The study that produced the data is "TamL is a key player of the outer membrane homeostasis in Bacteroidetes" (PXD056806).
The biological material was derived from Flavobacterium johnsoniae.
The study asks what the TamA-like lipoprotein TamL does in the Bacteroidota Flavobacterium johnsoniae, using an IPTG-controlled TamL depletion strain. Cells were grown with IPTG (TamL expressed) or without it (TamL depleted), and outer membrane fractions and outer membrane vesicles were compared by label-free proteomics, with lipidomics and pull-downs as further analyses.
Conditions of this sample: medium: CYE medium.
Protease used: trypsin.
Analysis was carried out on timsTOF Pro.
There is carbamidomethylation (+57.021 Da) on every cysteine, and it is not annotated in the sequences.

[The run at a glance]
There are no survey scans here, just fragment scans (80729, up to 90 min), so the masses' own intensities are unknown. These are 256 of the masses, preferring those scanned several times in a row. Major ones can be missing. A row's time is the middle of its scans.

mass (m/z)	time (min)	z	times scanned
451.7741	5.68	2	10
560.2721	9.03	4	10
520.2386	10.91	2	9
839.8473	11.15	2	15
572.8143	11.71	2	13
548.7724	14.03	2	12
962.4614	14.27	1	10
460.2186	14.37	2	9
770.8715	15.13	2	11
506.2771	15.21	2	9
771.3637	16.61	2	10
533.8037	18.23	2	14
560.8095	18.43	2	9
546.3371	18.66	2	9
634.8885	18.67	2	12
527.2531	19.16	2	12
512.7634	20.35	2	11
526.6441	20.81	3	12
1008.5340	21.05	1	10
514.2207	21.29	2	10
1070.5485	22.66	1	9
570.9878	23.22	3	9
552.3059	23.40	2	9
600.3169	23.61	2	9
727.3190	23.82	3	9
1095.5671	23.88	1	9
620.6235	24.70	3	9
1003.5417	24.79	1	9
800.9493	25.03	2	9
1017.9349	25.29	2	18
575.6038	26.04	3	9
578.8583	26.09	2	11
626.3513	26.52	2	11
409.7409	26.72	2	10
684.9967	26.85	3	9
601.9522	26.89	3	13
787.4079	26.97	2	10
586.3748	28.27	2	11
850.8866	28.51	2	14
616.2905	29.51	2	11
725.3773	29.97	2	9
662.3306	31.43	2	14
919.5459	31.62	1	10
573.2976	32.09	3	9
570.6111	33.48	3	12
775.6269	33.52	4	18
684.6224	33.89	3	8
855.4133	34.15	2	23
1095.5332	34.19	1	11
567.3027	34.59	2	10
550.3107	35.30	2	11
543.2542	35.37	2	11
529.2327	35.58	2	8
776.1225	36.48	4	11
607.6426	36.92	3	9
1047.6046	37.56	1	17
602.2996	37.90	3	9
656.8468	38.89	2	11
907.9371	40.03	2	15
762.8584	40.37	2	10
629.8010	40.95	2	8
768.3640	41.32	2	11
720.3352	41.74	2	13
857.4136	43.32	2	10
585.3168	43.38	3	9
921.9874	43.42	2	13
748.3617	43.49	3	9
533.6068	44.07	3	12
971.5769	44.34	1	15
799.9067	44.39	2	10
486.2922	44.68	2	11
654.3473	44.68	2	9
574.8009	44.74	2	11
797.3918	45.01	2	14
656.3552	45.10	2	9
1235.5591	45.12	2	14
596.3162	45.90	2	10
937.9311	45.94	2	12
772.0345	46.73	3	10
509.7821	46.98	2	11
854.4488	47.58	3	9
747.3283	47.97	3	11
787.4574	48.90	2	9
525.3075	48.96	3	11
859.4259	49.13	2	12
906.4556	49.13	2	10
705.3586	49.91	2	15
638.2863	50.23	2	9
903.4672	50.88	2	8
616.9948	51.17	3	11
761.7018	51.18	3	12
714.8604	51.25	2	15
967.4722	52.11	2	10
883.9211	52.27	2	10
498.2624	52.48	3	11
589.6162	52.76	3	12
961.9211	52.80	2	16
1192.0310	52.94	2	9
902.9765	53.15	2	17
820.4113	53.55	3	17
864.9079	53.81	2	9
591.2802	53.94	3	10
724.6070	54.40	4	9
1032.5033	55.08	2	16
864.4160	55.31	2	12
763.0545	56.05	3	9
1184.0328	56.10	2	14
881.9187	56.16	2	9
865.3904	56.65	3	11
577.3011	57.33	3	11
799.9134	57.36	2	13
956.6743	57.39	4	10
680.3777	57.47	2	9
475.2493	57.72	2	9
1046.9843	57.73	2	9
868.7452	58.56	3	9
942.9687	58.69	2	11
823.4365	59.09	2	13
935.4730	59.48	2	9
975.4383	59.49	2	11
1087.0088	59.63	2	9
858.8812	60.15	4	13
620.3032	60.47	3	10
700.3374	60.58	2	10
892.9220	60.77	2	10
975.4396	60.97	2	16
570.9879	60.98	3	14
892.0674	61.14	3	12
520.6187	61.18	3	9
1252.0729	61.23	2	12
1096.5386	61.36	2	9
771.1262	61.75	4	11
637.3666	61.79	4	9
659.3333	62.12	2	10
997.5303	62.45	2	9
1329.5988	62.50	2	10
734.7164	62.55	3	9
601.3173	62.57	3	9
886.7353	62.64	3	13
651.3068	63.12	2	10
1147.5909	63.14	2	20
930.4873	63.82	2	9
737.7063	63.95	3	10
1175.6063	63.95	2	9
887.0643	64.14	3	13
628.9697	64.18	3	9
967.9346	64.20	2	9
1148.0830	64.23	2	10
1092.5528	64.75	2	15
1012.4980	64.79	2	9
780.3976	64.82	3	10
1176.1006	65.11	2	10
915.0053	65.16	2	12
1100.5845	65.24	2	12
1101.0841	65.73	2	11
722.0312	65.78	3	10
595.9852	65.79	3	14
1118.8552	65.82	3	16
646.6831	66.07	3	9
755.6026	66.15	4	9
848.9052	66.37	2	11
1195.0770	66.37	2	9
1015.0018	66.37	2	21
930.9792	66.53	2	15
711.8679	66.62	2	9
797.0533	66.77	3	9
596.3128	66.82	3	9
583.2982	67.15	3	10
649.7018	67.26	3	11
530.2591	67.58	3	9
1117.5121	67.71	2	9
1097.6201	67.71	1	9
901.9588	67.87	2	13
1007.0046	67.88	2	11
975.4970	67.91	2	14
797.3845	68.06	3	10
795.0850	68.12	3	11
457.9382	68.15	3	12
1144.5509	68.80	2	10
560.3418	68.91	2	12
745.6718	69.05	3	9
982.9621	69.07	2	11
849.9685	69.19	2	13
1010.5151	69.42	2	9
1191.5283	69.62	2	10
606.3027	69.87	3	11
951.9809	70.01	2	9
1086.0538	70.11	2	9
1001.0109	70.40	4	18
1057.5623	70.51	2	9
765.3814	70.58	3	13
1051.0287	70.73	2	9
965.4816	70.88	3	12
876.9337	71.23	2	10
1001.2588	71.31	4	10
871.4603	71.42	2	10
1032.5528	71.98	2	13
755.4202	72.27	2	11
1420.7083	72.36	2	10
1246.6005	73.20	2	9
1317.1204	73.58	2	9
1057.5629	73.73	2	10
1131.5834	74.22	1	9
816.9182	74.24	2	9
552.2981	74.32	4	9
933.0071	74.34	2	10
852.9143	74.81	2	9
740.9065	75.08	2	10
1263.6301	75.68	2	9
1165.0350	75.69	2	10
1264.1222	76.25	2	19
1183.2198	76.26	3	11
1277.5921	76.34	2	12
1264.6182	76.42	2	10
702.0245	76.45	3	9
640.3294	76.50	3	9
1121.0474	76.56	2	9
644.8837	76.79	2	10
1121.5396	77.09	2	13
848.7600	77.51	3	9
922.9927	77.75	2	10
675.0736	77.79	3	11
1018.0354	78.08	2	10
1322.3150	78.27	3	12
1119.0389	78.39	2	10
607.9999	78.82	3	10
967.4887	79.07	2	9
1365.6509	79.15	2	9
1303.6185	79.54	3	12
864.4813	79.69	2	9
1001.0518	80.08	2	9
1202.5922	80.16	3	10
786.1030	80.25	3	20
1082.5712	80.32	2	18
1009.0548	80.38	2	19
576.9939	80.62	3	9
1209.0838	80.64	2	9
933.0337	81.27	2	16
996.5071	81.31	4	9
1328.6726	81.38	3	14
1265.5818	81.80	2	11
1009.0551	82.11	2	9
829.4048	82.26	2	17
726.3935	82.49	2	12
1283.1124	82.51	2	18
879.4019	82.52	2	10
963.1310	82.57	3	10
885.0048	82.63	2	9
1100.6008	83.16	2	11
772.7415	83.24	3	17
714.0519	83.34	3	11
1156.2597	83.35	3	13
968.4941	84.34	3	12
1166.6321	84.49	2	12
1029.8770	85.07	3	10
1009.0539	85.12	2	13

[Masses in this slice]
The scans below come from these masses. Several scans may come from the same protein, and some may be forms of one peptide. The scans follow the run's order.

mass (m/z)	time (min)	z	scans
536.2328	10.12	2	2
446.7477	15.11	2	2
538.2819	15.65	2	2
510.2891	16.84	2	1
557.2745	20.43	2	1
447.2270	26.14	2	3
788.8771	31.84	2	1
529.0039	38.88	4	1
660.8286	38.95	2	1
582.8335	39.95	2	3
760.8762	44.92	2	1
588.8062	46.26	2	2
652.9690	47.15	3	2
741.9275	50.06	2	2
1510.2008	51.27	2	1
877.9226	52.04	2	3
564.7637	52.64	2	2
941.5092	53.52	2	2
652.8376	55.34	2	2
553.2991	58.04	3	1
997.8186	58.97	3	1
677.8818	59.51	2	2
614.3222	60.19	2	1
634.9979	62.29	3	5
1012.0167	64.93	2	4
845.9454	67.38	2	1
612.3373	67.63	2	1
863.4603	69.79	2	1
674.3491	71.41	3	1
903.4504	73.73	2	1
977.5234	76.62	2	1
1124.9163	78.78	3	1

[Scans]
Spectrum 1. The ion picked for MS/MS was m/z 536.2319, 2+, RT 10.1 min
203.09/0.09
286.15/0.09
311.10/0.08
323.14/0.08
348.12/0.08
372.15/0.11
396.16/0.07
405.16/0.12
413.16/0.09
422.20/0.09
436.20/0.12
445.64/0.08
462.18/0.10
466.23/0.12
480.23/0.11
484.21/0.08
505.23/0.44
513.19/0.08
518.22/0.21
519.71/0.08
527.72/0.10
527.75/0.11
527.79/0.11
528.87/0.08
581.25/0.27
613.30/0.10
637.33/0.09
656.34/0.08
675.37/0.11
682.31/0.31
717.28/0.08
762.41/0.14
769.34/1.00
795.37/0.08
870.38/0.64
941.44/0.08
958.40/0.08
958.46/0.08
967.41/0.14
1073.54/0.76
Peak assignments: 466.23 = y4; 581.25 = y5 +D; 682.31 = y6 +T; 769.34 = y7 +S; 870.38 = y8 +T; 372.15 = b4-H2O; 527.72 = p-NH3^2+; 405.16 = TSTD internal
Sequence: NSTSTDFDGK (prob. 0.99)
Protein: SusC-like TonB-dependent receptor (Fjoh_3871, A5FD40)

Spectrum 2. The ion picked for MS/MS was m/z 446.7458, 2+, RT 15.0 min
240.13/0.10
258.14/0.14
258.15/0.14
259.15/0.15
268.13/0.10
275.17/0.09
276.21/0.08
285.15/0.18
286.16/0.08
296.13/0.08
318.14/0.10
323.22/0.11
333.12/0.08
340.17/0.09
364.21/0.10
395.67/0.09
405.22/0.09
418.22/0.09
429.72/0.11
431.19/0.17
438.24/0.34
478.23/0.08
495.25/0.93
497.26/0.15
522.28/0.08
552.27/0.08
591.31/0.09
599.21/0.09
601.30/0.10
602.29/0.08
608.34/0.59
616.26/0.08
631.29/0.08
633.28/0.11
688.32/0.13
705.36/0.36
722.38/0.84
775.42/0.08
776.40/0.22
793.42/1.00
Peak assignments: 275.17 = y2 +QK; 438.24 = y3 +Y; 495.25 = y4 +G; 608.34 = y5 +L; 722.38 = y6 +N; 793.42 = y7 +A; 285.15 = b3 +VAN; 258.15 = y2-NH3; 478.23 = y4-NH3; 591.31 = y5-NH3; 705.36 = y6-NH3; 776.40 = y7-NH3; 268.13 = b3-NH3; 601.30 = b6-NH3
Sequence: VANLGYQK (prob. 0.99)
Protein: SusC-like TonB-dependent receptor (Fjoh_3871, A5FD40)

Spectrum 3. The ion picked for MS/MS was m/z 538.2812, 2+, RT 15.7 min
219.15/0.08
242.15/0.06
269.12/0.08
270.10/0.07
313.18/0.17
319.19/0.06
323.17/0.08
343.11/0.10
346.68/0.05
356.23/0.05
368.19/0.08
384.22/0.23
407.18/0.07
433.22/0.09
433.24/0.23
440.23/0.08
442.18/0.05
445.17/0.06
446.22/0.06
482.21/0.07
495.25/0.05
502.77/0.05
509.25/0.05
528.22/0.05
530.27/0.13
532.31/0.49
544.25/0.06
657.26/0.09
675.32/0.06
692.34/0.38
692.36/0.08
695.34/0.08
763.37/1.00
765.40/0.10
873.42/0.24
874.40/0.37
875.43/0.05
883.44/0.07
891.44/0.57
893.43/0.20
Peak assignments: 319.19 = y3 +TAK; 433.24 = y4 +N; 532.31 = y5 +V; 692.34 = y6 +C; 346.68 = y6^2+; 763.37 = y7 +A; 891.44 = y8 +Q; 446.22 = y8^2+; 502.77 = y9^2+ +L; 313.18 = b3 +ALQ; 384.22 = b4 +A; 544.25 = b5 +C; 675.32 = y6-NH3; 873.42 = y8-H2O; 874.40 = y8-NH3; 356.23 = a4
Sequence: ALQACVNTAK (prob. 0.99)
Protein: Glycoside hydrolase family 92 (Fjoh_2358, A5FHD9)

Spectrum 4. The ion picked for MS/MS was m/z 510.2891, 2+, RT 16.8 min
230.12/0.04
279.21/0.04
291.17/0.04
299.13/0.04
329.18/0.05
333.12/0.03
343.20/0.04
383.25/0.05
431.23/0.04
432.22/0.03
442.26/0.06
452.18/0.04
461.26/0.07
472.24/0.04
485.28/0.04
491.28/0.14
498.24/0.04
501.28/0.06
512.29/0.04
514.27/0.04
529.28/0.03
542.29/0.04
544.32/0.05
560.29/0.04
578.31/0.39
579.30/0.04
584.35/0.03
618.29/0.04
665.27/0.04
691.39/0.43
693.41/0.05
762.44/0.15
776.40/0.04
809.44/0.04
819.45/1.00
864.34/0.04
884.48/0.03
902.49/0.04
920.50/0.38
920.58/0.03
Peak assignments: 291.17 = y3 +GSK; 491.28 = y5 +TV; 578.31 = y6 +S; 691.39 = y7 +I; 762.44 = y8 +A; 819.45 = y9 +G; 920.50 = y10 +T; 329.18 = b4; 442.26 = b5 +I; 902.49 = y10-H2O; 501.28 = p-H2O^2+; 230.12 = TGA internal; 343.20 = TGAI internal
Sequence: VTGAISTVGSK (prob. 0.99)
Protein: SusC-like TonB-dependent receptor (Fjoh_3871, A5FD40)

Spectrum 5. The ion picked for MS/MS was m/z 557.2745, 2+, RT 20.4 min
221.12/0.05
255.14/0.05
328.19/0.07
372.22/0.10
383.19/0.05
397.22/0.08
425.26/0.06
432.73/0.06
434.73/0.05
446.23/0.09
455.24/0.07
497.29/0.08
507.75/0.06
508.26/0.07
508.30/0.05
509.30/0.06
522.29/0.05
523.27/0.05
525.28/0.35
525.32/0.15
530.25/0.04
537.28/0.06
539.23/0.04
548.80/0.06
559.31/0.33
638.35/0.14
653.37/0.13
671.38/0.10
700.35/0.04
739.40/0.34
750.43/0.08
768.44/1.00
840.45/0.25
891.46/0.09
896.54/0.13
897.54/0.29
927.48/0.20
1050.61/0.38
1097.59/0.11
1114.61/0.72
Peak assignments: 638.35 = y6; 739.40 = y7 +T; 840.45 = y8 +T; 927.48 = y9 +S; 455.24 = y9-H2O^2+
Sequence: DASTTALYGSK (prob. 0.90)
Protein: SusC-like TonB-dependent receptor (Fjoh_3871, A5FD40)
Likely interfering peptide: AM[+15.9949]KPWIQPK (2+, m/z 557.81): 372.22 = y3; 671.38 = y5; 768.44 = y6; 896.54 = y7

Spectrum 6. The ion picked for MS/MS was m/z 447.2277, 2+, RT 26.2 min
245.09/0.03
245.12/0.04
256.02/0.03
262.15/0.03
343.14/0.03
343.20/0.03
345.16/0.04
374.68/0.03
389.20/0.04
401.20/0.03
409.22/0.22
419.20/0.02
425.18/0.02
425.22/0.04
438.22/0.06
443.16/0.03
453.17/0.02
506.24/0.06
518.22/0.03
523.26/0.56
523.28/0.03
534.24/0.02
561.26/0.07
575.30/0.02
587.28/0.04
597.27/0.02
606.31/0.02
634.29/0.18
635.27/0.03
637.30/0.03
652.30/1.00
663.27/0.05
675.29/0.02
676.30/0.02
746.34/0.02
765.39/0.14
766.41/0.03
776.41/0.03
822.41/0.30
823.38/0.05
Peak assignments: 262.15 = y2 +SR; 409.22 = y3 +F; 523.26 = y4 +N; 652.30 = y5 +E; 765.39 = y6 +L; 822.41 = y7 +G; 245.12 = y2-NH3; 506.24 = y4-NH3; 634.29 = y5-H2O; 635.27 = y5-NH3; 374.68 = y6-NH3^2+; 438.22 = p-H2O^2+
Sequence: AGLENFSR (prob. 0.99)
Protein: SusC-like TonB-dependent receptor (Fjoh_3871, A5FD40)

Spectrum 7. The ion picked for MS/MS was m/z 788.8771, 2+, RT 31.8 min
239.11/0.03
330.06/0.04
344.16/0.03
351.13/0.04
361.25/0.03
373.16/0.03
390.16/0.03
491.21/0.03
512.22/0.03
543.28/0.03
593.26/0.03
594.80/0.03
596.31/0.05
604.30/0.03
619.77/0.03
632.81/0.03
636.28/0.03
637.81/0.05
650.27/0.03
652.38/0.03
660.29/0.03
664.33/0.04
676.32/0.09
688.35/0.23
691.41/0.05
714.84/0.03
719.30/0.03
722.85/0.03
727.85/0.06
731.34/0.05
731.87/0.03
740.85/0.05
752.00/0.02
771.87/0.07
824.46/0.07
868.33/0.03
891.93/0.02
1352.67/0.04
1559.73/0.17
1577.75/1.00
Peak assignments: 361.25 = y3 +TLK; 824.46 = y7; 637.81 = y11^2+; 688.35 = y12^2+ +T; 731.87 = y13^2+ +S; 390.16 = b4; 491.21 = b5 +T; 868.33 = b8 +DFD; 691.41 = y6-H2O; 722.85 = y13-H2O^2+; 650.27 = b12-H2O^2+
Sequence: NSTSTDFDGKYTLK (prob. 0.99)
Protein: SusC-like TonB-dependent receptor (Fjoh_3871, A5FD40)

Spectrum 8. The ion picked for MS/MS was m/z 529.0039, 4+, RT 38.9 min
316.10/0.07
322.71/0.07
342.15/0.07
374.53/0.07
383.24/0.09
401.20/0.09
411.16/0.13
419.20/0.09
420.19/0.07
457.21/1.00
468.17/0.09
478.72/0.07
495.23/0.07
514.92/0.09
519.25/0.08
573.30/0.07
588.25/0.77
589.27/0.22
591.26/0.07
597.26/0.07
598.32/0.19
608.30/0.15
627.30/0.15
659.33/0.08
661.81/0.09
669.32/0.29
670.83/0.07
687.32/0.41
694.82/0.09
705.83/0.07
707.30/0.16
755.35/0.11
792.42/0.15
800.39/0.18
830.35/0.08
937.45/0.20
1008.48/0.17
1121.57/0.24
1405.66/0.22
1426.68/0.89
Peak assignments: 383.24 = y3 +VHK; 598.32 = y5 +QS; 800.39 = y7 +SD; 937.45 = y8 +H; 1008.48 = y9 +A; 1121.57 = y10 +L; 374.53 = y10^3+; 1426.68 = y13 +SSM; 457.21 = b4; 588.25 = b5 +M; 687.32 = b6 +V; 661.81 = y12-NH3^2+; 669.32 = b6-H2O; 411.16 = AHSD internal; 419.20 = SSML internal
Sequence: RNADMVSSMLAHSDQSVHK (prob. 0.99)
Protein: Glycoside hydrolase family 92 (Fjoh_2358, A5FHD9)

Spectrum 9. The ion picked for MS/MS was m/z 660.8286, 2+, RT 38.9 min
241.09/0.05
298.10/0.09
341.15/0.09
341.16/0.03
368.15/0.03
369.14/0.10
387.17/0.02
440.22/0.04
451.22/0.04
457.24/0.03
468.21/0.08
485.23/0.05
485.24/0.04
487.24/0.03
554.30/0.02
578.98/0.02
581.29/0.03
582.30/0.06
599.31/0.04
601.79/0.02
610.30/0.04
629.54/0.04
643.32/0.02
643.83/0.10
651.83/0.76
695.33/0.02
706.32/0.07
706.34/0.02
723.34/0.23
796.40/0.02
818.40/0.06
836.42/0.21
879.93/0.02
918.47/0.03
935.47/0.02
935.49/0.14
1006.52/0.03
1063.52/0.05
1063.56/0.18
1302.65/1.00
Peak assignments: 451.22 = y3 +FER; 723.34 = y6 +NTG; 836.42 = y7 +I; 935.49 = y8 +V; 1006.52 = y9 +A; 1063.56 = y10 +G; 485.24 = b5; 706.32 = y6-NH3; 818.40 = y7-H2O; 918.47 = y8-NH3; 241.09 = b2-NH3; 298.10 = b3-NH3; 368.15 = b4-H2O; 369.14 = b4-NH3; 468.21 = b5-NH3; 581.29 = b6-NH3; 695.33 = b7-NH3; 457.24 = a5; 651.83 = p-H2O^2+
Sequence: QEGAVINTGFER (prob. 0.99)
Protein: SusC-like TonB-dependent receptor (Fjoh_3871, A5FD40)

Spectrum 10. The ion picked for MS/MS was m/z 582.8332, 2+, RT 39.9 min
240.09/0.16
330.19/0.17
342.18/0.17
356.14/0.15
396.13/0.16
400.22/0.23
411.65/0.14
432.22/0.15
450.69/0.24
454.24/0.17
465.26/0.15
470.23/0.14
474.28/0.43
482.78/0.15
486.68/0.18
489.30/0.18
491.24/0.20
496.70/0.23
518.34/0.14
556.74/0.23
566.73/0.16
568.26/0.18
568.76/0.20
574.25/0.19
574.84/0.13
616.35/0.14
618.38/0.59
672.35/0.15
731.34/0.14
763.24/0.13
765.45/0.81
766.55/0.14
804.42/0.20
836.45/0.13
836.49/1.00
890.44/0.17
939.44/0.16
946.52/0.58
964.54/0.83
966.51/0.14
Peak assignments: 618.38 = y5; 765.45 = y6 +F; 836.49 = y7 +A; 964.54 = y8 +Q; 400.22 = b4
Sequence: SLQAFTELKK (prob. 0.90)
Protein: Transcriptional regulator, TetR family (SAMN05444388_102475, A0A1M5JD15)

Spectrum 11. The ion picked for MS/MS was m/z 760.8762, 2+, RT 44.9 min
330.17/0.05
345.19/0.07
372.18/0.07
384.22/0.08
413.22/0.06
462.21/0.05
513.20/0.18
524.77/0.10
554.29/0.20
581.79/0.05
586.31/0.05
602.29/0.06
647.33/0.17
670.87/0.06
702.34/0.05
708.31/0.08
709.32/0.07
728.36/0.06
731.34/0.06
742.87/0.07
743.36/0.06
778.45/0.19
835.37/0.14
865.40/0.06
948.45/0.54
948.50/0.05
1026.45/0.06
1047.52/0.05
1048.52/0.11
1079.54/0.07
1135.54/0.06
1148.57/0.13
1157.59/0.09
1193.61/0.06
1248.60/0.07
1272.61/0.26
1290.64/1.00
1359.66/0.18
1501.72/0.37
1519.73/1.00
Peak assignments: 778.45 = y6; 1079.54 = y8 +WD; 1193.61 = y9 +N; 1290.64 = y10 +P; 1272.61 = y10-H2O
Sequence: ETPNWDFEQVKK (prob. 0.90)
Protein: Glycoside hydrolase family 92 (Fjoh_2358, A5FHD9)

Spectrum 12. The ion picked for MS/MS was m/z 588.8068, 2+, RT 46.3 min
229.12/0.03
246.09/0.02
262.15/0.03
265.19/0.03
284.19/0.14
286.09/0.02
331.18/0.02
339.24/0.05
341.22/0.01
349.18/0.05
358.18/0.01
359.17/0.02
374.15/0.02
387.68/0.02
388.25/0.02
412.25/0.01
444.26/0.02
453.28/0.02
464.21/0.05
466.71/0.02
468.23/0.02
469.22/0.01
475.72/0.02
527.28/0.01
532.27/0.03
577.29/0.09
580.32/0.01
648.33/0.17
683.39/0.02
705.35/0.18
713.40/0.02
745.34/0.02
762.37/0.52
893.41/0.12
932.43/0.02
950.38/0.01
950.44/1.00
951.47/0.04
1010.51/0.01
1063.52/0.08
Peak assignments: 349.18 = y3 +SSR; 464.21 = y4 +D; 577.29 = y5 +L; 648.33 = y6 +A; 705.35 = y7 +G; 762.37 = y8 +G; 893.41 = y9 +M; 950.44 = y10 +G; 475.72 = y10^2+; 1063.52 = y11 +I; 532.27 = y11^2+; 284.19 = b3 +IIG; 713.40 = b8; 745.34 = y8-NH3; 932.43 = y10-H2O; 466.71 = y10-H2O^2+; 229.12 = LD internal; 246.09 = GMG internal
Sequence: IIGMGGALDSSR (prob. 0.99)
Protein: Malate dehydrogenase (mdh, A5FHP3)

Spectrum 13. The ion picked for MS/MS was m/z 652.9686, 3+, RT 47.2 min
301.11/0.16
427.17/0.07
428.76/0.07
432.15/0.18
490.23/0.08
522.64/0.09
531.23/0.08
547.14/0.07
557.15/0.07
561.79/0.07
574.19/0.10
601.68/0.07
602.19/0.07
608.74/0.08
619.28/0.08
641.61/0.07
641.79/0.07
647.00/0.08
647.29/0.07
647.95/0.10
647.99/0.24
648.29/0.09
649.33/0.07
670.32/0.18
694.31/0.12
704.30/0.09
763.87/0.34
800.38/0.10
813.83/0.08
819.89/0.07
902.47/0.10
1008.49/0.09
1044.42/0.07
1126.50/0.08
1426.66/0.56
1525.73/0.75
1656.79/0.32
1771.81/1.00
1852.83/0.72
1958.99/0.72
Compared with scan 8, the neutral mass is about 156.10 Da lighter. The peaks in common include that scan's y7, y9 and y13. Moved by the same mass: that scan's b4 to 301.11 (b3 here), b5 to 432.15 (b4 here), b6 to 531.23 (b5 here).
Peak assignments: 800.38 = y7; 1008.49 = y9 +AH; 670.32 = y12^2+ +SML; 1426.66 = y13 +S; 1525.73 = y14 +V; 1656.79 = y15 +M; 1771.81 = y16 +D; 301.11 = b3 +NAD; 432.15 = b4 +M; 531.23 = b5 +V; 819.89 = y15-H2O^2+; 647.29 = p-NH3^3+
Sequence: NADMVSSMLAHSDQSVHK (prob. 0.90)
Protein: Glycoside hydrolase family 92 (Fjoh_2358, A5FHD9)

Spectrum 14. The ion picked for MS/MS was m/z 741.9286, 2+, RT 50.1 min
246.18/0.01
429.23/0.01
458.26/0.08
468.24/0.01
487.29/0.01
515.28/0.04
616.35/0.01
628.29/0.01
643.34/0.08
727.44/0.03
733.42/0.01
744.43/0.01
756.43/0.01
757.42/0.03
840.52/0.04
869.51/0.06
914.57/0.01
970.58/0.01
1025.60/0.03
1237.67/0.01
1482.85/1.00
Peak assignments: 246.18 = y2 +VK; 458.26 = y4 +PD; 643.34 = y6 +GQ; 756.43 = y7 +I; 869.51 = y8 +L; 515.28 = b5; 727.44 = b7 +VL; 840.52 = b8 +I; 1025.60 = b10 +GQ; 1237.67 = b12 +PD; 487.29 = a5; 733.42 = p-NH3^2+; 1482.85 = p
Sequence: KGSEIVLIGQPDVK (prob. 0.90)
Protein: Cytochrome bd-I ubiquinol oxidase subunit 1 apoprotein (SAMN05444388_102450, A0A1M5JAS4)

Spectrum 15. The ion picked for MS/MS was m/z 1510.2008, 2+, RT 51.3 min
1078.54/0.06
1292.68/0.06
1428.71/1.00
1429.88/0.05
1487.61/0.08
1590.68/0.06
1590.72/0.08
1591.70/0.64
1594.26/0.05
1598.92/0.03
Peak assignments: 1591.70 = y15; 1428.71 = b13
Sequence: HITADDLSVLAEYFPSVFTDPGNSGETH (prob. 0.30)
Protein: Uncharacterized protein (SAMN05444388_1205, A0A1M5VU32), if the peptide is right

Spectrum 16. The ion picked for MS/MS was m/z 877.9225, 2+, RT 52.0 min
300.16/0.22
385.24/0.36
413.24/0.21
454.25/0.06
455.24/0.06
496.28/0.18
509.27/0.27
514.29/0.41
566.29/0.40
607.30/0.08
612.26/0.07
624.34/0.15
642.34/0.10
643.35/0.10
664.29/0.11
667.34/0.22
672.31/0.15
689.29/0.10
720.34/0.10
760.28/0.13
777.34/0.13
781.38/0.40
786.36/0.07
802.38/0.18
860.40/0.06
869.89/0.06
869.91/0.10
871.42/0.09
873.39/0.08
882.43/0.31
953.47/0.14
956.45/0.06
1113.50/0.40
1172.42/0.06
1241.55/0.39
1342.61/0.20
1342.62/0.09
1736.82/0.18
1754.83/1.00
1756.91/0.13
Peak assignments: 509.27 = y4; 566.29 = y5 +G; 667.34 = y6 +T; 781.38 = y7 +N; 882.43 = y8 +T; 953.47 = y9 +A; 1113.50 = y10 +C; 1241.55 = y11 +Q; 1342.61 = y12 +T; 300.16 = b3 +ALD; 413.24 = b4 +I; 514.29 = b5 +T; 642.34 = b6 +Q; 802.38 = b7 +C; 777.34 = y14-NH3^2+; 496.28 = b5-H2O; 624.34 = b6-H2O; 956.45 = b9-H2O; 385.24 = a4; 1754.83 = p
Sequence: ALDITQCATNTGFNTK (prob. 0.99)
Protein: Malate dehydrogenase (mdh, A5FHP3)

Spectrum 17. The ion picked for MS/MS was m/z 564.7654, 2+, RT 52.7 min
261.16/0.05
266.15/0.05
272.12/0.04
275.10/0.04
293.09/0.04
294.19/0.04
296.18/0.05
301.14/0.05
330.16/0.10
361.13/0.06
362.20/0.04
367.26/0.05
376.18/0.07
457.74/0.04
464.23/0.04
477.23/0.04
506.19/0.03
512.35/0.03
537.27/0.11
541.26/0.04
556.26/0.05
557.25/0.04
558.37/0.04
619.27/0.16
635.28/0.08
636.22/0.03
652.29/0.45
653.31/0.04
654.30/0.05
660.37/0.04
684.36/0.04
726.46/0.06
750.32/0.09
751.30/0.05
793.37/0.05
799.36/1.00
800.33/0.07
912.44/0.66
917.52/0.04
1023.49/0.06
Peak assignments: no ion series assigned
Sequence: no confident match

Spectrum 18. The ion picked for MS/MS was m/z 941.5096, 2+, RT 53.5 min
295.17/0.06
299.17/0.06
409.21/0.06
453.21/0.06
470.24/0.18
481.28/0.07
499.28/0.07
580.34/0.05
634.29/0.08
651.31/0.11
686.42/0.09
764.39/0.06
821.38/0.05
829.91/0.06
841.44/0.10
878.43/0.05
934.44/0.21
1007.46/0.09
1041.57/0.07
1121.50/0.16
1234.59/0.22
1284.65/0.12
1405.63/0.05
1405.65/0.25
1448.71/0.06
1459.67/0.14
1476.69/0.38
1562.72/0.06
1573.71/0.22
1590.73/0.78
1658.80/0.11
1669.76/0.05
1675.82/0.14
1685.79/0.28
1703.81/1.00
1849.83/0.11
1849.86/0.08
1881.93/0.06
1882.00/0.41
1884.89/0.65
Peak assignments: 686.42 = y6; 1041.57 = y10; 1284.65 = y13 +N[+0.9840]GA; 299.17 = b4; 499.28 = b6 +TV; 841.44 = b10; 481.28 = b6-H2O; 580.34 = b7-H2O; 1882.00 = p
Sequence: AAGVTVVN[+0.9840]GAPGSNPTVTIR (prob. 0.75)
Protein: SusC-like TonB-dependent receptor (Fjoh_3871, A5FD40), if the peptide is right

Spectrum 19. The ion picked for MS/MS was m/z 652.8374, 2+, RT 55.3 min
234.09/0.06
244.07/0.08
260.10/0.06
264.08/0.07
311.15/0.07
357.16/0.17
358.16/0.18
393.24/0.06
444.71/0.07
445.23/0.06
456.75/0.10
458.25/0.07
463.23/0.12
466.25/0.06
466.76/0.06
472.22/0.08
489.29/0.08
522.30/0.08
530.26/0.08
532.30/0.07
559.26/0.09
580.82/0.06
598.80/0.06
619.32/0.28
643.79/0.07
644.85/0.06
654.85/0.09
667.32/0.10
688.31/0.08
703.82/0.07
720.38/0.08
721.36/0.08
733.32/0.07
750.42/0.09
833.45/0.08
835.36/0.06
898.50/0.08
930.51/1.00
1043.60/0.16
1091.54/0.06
Peak assignments: 463.23 = y4; 619.32 = y6 +GV; 720.38 = y7 +T; 833.45 = y8 +L; 930.51 = y9 +P; 1043.60 = y10 +L; 522.30 = y10^2+; 472.22 = b4; 456.75 = y9-H2O^2+; 244.07 = b2-H2O; 357.16 = b3-H2O; 234.09 = a2
Sequence: CTLPLTGVGCVK (prob. 0.99)
Protein: 3-oxoacid CoA-transferase subunit B (SAMN05444388_10884, A0A1M5RBM8)

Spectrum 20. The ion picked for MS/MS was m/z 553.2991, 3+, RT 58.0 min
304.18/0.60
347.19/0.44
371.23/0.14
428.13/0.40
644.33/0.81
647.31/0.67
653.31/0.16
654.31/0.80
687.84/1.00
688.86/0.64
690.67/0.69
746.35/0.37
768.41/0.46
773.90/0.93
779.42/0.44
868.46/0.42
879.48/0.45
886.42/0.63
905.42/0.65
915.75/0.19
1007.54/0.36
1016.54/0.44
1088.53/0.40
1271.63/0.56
Peak assignments: 653.31 = y5; 879.48 = y7 +II; 1016.54 = y8 +H; 644.33 = y11^2+ +PSS; 687.84 = y12^2+ +S; 371.23 = b4; 779.42 = b8
Sequence: LGISPSSHIIIYDDK (prob. 0.90)
Protein: Rhodanese domain protein (Fjoh_2623, A5FGL9)

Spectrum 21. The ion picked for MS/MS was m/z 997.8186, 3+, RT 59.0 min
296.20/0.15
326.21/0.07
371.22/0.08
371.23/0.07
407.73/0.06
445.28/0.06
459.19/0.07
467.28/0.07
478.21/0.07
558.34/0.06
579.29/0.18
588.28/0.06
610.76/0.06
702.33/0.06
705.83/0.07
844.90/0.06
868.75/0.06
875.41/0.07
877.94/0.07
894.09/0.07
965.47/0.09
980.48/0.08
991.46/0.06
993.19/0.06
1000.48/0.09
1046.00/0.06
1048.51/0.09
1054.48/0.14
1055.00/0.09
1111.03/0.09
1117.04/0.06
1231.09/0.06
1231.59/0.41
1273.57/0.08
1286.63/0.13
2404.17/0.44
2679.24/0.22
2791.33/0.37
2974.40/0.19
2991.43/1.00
Peak assignments: 579.29 = y10^2+; 2404.17 = y23; 1231.09 = y24^2+ +G; 2791.33 = y27 +IGC; 371.23 = b4; 588.28 = b6 +CG; 1048.51 = b10; 296.20 = b3-H2O; 2991.43 = p
Sequence: VTIGCGPSIYNADASTVAGTQDSELHTVK (prob. 0.60)
Protein: DUF2853 family protein (Fjoh_2782, A5FG68), if the peptide is right

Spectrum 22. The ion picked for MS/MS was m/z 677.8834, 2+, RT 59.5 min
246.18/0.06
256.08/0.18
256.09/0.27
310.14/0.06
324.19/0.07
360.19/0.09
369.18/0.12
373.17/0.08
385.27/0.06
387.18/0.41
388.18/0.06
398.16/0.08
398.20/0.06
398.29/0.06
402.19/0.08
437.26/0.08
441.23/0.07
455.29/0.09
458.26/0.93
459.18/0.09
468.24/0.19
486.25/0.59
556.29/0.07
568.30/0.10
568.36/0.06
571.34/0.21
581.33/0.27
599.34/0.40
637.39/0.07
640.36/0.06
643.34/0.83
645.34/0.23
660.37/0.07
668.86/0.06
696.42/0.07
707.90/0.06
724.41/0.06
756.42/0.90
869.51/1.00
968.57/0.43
Compared with scan 14, the neutral mass is about 128.09 Da lighter. Shared peaks include scan 14's y2, y4, y6, y7 and y8. Shifted by that mass: scan 14's b5 to 387.18 (b4 here), b7 to 599.34 (b6 here).
Peak assignments: 246.18 = y2 +VK; 458.26 = y4 +PD; 643.34 = y6 +GQ; 756.42 = y7 +I; 869.51 = y8 +L; 968.57 = y9 +V; 387.18 = b4; 486.25 = b5 +V; 599.34 = b6 +L; 441.23 = y4-NH3; 568.30 = y5-H2O; 640.36 = y12-H2O^2+; 256.09 = b3-H2O; 369.18 = b4-H2O; 468.24 = b5-H2O; 581.33 = b6-H2O; 571.34 = a6; 455.29 = EIVL internal
Sequence: GSEIVLIGQPDVK (prob. 0.99)
Protein: Cytochrome bd-I ubiquinol oxidase subunit 1 apoprotein (SAMN05444388_102450, A0A1M5JAS4)

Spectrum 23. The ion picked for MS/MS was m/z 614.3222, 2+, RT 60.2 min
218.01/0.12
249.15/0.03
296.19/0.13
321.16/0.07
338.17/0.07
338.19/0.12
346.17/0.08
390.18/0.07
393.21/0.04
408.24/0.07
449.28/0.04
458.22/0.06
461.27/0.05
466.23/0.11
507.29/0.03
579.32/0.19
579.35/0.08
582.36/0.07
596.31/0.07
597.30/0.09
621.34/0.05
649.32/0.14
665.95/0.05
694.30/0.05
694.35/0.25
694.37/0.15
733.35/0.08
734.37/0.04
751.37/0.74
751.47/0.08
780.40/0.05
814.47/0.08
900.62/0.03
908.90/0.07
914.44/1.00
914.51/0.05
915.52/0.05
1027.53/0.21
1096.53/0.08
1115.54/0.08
Peak assignments: 338.19 = y2 +YR; 466.23 = y3 +Q; 579.32 = y4 +L; 694.35 = y5 +D; 751.37 = y6 +G; 914.44 = y7 +Y; 1027.53 = y8 +L; 649.32 = b6; 321.16 = y2-NH3; 733.35 = y6-H2O; 1096.53 = y9-H2O; 296.19 = b3-H2O
Sequence: LSLYGDLQYR (prob. 0.99)
Protein: TonB-dependent receptor (Fjoh_1588, A5FJJ6)

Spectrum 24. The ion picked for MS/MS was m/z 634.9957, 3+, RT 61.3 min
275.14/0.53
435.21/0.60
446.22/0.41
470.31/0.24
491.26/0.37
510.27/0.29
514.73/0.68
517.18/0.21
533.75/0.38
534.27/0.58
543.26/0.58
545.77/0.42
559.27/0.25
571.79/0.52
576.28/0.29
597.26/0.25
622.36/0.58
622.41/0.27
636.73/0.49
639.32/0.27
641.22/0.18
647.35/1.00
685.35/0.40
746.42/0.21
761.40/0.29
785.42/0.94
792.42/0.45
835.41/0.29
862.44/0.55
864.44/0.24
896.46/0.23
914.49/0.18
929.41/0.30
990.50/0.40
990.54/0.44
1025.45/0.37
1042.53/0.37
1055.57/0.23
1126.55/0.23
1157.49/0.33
Peak assignments: 622.36 = y5; 785.42 = y6 +Y; 571.79 = y9^2+ +TQQ; 685.35 = y11^2+ +LN; 792.42 = y13^2+ +DV; 534.27 = b4; 647.35 = b5 +L; 761.40 = b6 +N; 862.44 = b7 +T; 990.50 = b8 +Q; 896.46 = y7-NH3
Sequence: RYDVLNTQQYLQYAK (prob. 0.99)
Protein: SusC-like TonB-dependent receptor (Fjoh_3871, A5FD40)

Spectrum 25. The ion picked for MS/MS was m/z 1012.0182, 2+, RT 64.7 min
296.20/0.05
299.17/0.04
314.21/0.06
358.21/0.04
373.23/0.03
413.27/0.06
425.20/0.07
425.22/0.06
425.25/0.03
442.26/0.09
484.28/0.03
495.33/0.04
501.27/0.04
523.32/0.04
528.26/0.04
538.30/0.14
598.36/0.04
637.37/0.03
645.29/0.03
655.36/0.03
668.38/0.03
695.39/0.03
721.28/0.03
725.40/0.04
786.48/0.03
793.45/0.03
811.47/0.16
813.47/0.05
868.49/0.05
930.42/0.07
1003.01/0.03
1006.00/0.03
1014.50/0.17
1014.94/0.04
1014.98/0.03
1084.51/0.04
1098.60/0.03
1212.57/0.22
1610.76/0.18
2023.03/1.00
Peak assignments: 425.22 = y3 +SYR; 538.30 = y4 +I; 637.37 = y5 +V; 1084.51 = y9; 1212.57 = y11 +GA; 1610.76 = y16; 314.21 = b3 +VTI; 413.27 = b4 +V; 598.36 = b7 +GAG; 811.47 = b9 +NV; 868.49 = b10 +G; 296.20 = b3-H2O; 523.32 = b6-H2O; 793.45 = b9-H2O; 1003.01 = p-H2O^2+; 2023.03 = p
Sequence: VTIVGAGNVGATCADVISYR (prob. 0.90)
Protein: Malate dehydrogenase (mdh, A5FHP3)

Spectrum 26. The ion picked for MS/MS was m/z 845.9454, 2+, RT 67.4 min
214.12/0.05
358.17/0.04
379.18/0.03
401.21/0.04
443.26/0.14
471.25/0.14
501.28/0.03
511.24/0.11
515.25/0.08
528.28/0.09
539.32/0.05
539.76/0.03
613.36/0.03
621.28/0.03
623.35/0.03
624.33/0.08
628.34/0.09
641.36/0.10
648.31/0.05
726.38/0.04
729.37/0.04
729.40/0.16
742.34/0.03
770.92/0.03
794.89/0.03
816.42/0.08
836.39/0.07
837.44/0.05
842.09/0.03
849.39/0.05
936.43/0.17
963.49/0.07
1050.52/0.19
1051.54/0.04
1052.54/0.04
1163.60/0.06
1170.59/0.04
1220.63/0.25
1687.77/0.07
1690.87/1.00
Peak assignments: 401.21 = y3 +PER; 515.25 = y4 +N; 628.34 = y5 +I; 729.40 = y6 +T; 816.42 = y7 +S; 963.49 = y8 +F; 1050.52 = y9 +S; 1163.60 = y10 +I; 1220.63 = y11 +G; 358.17 = b4; 471.25 = b5 +I; 528.28 = b6 +G; 641.36 = b7 +I; 511.24 = b6-NH3; 623.35 = b7-H2O; 624.33 = b7-NH3; 443.26 = a5; 613.36 = a7; 837.44 = p-NH3^2+; 1690.87 = p
Sequence: VGSNIGISFSTINPER (prob. 0.99)
Protein: SusC-like TonB-dependent receptor (Fjoh_3871, A5FD40)

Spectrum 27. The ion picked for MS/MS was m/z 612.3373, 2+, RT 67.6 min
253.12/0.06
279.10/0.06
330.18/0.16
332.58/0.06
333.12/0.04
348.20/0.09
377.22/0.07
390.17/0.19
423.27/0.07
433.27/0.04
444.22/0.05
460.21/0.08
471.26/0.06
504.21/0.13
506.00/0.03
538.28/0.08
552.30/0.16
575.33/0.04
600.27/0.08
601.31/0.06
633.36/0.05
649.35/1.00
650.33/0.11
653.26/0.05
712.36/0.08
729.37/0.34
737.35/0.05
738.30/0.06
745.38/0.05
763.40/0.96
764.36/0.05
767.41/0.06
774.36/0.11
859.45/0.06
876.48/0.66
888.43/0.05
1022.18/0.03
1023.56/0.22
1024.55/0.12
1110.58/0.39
Peak assignments: 552.30 = y4; 649.35 = y5 +P; 763.40 = y6 +N; 876.48 = y7 +I; 1023.56 = y8 +F; 1110.58 = y9 +S; 348.20 = b3 +ISF; 575.33 = b5 +IN; 745.38 = y6-H2O; 859.45 = y7-NH3; 330.18 = b3-H2O; 390.17 = PEY internal; 504.21 = NPEY internal
Sequence: ISFINPEYIK (prob. 0.99)
Protein: GTP cyclohydrolase (SAMN05444388_105167, A0A1M5NY42)

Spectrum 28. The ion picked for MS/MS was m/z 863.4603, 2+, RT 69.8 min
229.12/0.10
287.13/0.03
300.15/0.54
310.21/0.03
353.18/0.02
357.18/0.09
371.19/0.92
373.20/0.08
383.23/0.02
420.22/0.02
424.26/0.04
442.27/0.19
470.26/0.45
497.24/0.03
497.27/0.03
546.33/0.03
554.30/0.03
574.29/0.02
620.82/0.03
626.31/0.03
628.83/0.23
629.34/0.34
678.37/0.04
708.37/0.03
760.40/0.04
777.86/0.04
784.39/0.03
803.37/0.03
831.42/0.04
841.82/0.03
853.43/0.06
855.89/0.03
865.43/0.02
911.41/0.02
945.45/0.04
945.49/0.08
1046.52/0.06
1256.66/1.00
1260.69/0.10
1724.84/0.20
Peak assignments: 760.40 = y7; 831.42 = y8 +A; 945.49 = y9 +N; 1046.52 = y10 +T; 1256.66 = y12 +PI; 628.83 = y12^2+; 678.37 = y13^2+ +V; 229.12 = b2 +DI; 300.15 = b3 +A; 371.19 = b4 +A; 470.26 = b5 +V; 353.18 = b4-H2O; 287.13 = TNA internal; 310.21 = VPI internal; 497.27 = PITNA internal
Sequence: DIAAVPITNAESALQGR (prob. 0.99)
Protein: SusC-like TonB-dependent receptor (Fjoh_3871, A5FD40)

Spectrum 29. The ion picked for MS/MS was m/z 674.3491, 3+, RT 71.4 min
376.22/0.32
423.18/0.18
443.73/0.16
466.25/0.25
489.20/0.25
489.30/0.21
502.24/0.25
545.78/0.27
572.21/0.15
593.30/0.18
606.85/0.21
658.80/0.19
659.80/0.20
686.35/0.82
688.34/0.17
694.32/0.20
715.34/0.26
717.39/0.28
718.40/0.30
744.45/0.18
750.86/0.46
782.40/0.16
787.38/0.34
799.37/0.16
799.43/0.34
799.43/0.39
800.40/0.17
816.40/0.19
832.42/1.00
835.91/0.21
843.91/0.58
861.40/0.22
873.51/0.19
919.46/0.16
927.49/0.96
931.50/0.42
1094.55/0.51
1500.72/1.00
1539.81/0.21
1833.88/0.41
Peak assignments: 376.22 = y4; 489.30 = y5 +I; 717.39 = y7 +PM; 832.42 = y8 +D; 931.50 = y9 +V; 466.25 = y9^2+; 1094.55 = y10 +Y; 686.35 = b6; 799.43 = b7 +I; 927.49 = b8 +Q; 545.78 = b9^2+ +Y; 782.40 = b7-NH3
Sequence: TDNKNLIQYVDPMIGTAK (prob. 0.90)
Protein: Glycoside hydrolase family 92 (Fjoh_2358, A5FHD9)

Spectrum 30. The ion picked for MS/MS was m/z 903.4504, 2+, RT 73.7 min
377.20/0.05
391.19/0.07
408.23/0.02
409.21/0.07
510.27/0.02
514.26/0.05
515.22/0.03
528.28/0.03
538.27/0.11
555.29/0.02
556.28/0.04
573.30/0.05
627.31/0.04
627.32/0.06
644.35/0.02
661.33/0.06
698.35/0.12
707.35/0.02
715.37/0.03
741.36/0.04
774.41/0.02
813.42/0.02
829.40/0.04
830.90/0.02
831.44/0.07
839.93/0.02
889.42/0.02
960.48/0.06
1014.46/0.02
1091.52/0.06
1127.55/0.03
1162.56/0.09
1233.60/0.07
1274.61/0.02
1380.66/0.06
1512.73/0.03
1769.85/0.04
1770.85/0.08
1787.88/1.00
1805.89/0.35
Peak assignments: 377.20 = y3 +TEK; 514.26 = y4 +H; 661.33 = y5 +F; 774.41 = y6 +I; 831.44 = y7 +G; 960.48 = y8 +E; 1091.52 = y9 +M; 1162.56 = y10 +A; 1233.60 = y11 +A; 1380.66 = y12 +F; 741.36 = y13^2+ +T; 573.30 = b5; 715.37 = b7 +AA; 813.42 = y7-H2O; 830.90 = y15-NH3^2+; 408.23 = b4-H2O; 409.21 = b4-NH3; 555.29 = b5-H2O; 556.28 = b5-NH3; 627.31 = b6-NH3; 698.35 = b7-NH3; 829.40 = b8-NH3; 1014.46 = b10-H2O; 1127.55 = b11-H2O; 1274.61 = b12-H2O; 1512.73 = b14-H2O; 1805.89 = p
Sequence: QPVTFAAMEGIFHTEK (prob. 0.99)
Protein: Cytochrome bd-I ubiquinol oxidase subunit 1 apoprotein (SAMN05444388_102450, A0A1M5JAS4)

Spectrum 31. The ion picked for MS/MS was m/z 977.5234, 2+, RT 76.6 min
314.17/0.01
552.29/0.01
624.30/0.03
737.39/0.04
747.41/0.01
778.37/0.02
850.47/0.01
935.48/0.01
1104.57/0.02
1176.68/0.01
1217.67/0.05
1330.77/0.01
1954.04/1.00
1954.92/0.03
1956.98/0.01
Peak assignments: 552.29 = y4; 778.37 = y6 +PE; 1104.57 = y9 +GIR; 1217.67 = y10 +I; 1330.77 = y11 +L; 747.41 = y12^2+ +Y; 314.17 = b3 +DVV; 624.30 = b5 +FY; 737.39 = b6 +L; 850.47 = b7 +I; 1176.68 = b10 +GIR; 1954.04 = p
Sequence: DVVFYLIGIRPEYQNK (prob. 0.90)
Protein: GTP cyclohydrolase (SAMN05444388_105167, A0A1M5NY42)

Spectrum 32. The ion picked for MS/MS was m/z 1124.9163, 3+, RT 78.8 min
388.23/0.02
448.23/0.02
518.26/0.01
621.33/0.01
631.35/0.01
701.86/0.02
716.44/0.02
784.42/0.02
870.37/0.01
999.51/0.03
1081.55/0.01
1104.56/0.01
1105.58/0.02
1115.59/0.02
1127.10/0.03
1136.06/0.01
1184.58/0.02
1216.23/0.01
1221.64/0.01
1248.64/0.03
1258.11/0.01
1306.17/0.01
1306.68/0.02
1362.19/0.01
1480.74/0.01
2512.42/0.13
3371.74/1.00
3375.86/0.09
Peak assignments: 1104.56 = y10; 621.33 = y11^2+ +H; 784.42 = y15^2+; 1136.06 = y22^2+; 1184.58 = y23^2+ +P; 1248.64 = y24^2+ +K; 1306.17 = y25^2+ +D; 631.35 = b6-H2O
Sequence: TYLSLALDKPAN[+0.9840]DISAMVIGGHGDTTMIPLTR (prob. 0.40)
Protein: Malate dehydrogenase (mdh, A5FHP3), if the peptide is right

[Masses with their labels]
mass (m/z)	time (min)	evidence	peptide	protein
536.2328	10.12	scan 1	NSTSTDFDGK	SusC-like TonB-dependent receptor (A5FD40)
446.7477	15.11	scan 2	VANLGYQK	SusC-like TonB-dependent receptor (A5FD40)
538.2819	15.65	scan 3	ALQACVNTAK	Glycoside hydrolase family 92 (A5FHD9)
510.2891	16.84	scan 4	VTGAISTVGSK	SusC-like TonB-dependent receptor (A5FD40)
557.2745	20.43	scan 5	DASTTALYGSK	SusC-like TonB-dependent receptor (A5FD40)
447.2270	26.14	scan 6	AGLENFSR	SusC-like TonB-dependent receptor (A5FD40)
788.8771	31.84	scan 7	NSTSTDFDGKYTLK	SusC-like TonB-dependent receptor (A5FD40)
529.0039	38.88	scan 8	RNADMVSSMLAHSDQSVHK	Glycoside hydrolase family 92 (A5FHD9)
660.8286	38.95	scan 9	QEGAVINTGFER	SusC-like TonB-dependent receptor (A5FD40)
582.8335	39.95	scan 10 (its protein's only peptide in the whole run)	SLQAFTELKK	Transcriptional regulator, TetR family (A0A1M5JD15) (rests on one peptide)
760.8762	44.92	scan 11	ETPNWDFEQVKK	Glycoside hydrolase family 92 (A5FHD9)
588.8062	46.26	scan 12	IIGMGGALDSSR	mdh
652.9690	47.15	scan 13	NADMVSSMLAHSDQSVHK	Glycoside hydrolase family 92 (A5FHD9)
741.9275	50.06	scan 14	KGSEIVLIGQPDVK	Cytochrome bd-I ubiquinol oxidase subunit 1 apoprotein (A0A1M5JAS4)
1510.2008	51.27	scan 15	HITADDLSVLAEYFPSVFTDPGNSGETH (only a guess)	Uncharacterized protein (A0A1M5VU32), if the peptide is right
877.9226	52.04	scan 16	ALDITQCATNTGFNTK	mdh
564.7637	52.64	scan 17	unknown	-
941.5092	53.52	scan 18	AAGVTVVN[+0.9840]GAPGSNPTVTIR (uncertain)	SusC-like TonB-dependent receptor (A5FD40), if the peptide is right
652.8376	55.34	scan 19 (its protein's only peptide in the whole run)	CTLPLTGVGCVK	3-oxoacid CoA-transferase subunit B (A0A1M5RBM8) (rests on one peptide)
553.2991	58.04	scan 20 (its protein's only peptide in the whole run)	LGISPSSHIIIYDDK	Rhodanese domain protein (A5FGL9) (rests on one peptide)
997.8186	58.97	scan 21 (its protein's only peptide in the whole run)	VTIGCGPSIYNADASTVAGTQDSELHTVK (uncertain)	DUF2853 family protein (A5FG68), if the peptide is right (rests on one peptide)
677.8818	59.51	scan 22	GSEIVLIGQPDVK	Cytochrome bd-I ubiquinol oxidase subunit 1 apoprotein (A0A1M5JAS4)
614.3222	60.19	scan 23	LSLYGDLQYR	TonB-dependent receptor (A5FJJ6)
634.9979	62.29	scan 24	RYDVLNTQQYLQYAK	SusC-like TonB-dependent receptor (A5FD40)
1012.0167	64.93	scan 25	VTIVGAGNVGATCADVISYR	mdh
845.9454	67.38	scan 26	VGSNIGISFSTINPER	SusC-like TonB-dependent receptor (A5FD40)
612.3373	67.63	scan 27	ISFINPEYIK	GTP cyclohydrolase (A0A1M5NY42)
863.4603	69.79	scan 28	DIAAVPITNAESALQGR	SusC-like TonB-dependent receptor (A5FD40)
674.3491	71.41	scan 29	TDNKNLIQYVDPMIGTAK	Glycoside hydrolase family 92 (A5FHD9)
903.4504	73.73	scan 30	QPVTFAAMEGIFHTEK	Cytochrome bd-I ubiquinol oxidase subunit 1 apoprotein (A0A1M5JAS4)
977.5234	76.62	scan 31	DVVFYLIGIRPEYQNK	GTP cyclohydrolase (A0A1M5NY42)
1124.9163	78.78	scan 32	TYLSLALDKPAN[+0.9840]DISAMVIGGHGDTTMIPLTR (only a guess)	mdh, if the peptide is right

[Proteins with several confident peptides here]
- Scans 1, 2, 4, 5, 6, 7, 9, 24, 26 and 28: 10 peptides of SusC-like TonB-dependent receptor (Fjoh_3871, A5FD40). These scans cover residues 51-64, 118-145, 203-213, 247-261, 316-327, 343-358, 404-411 and 762-769 of its 1002 residues. Scan 18 may belong here too.
- Scans 3, 8, 11, 13 and 29: 5 peptides of Glycoside hydrolase family 92 (Fjoh_2358, A5FHD9). These scans cover residues 30-47, 311-322, 408-426 and 466-475 of its 778 residues.
- Scans 12, 16 and 25: 3 peptides of Malate dehydrogenase (mdh, A5FHP3). These scans cover residues 3-22, 42-57 and 140-151 of its 311 residues. Scan 32 may belong here too.
- Scans 14, 22 and 30: 3 peptides of Cytochrome bd-I ubiquinol oxidase subunit 1 apoprotein (SAMN05444388_102450, A0A1M5JAS4). These scans cover residues 262-291 of its 461 residues.
- Scans 27 and 31: 2 peptides of GTP cyclohydrolase (SAMN05444388_105167, A0A1M5NY42). These scans cover residues 245-254 and 301-316 of its 372 residues.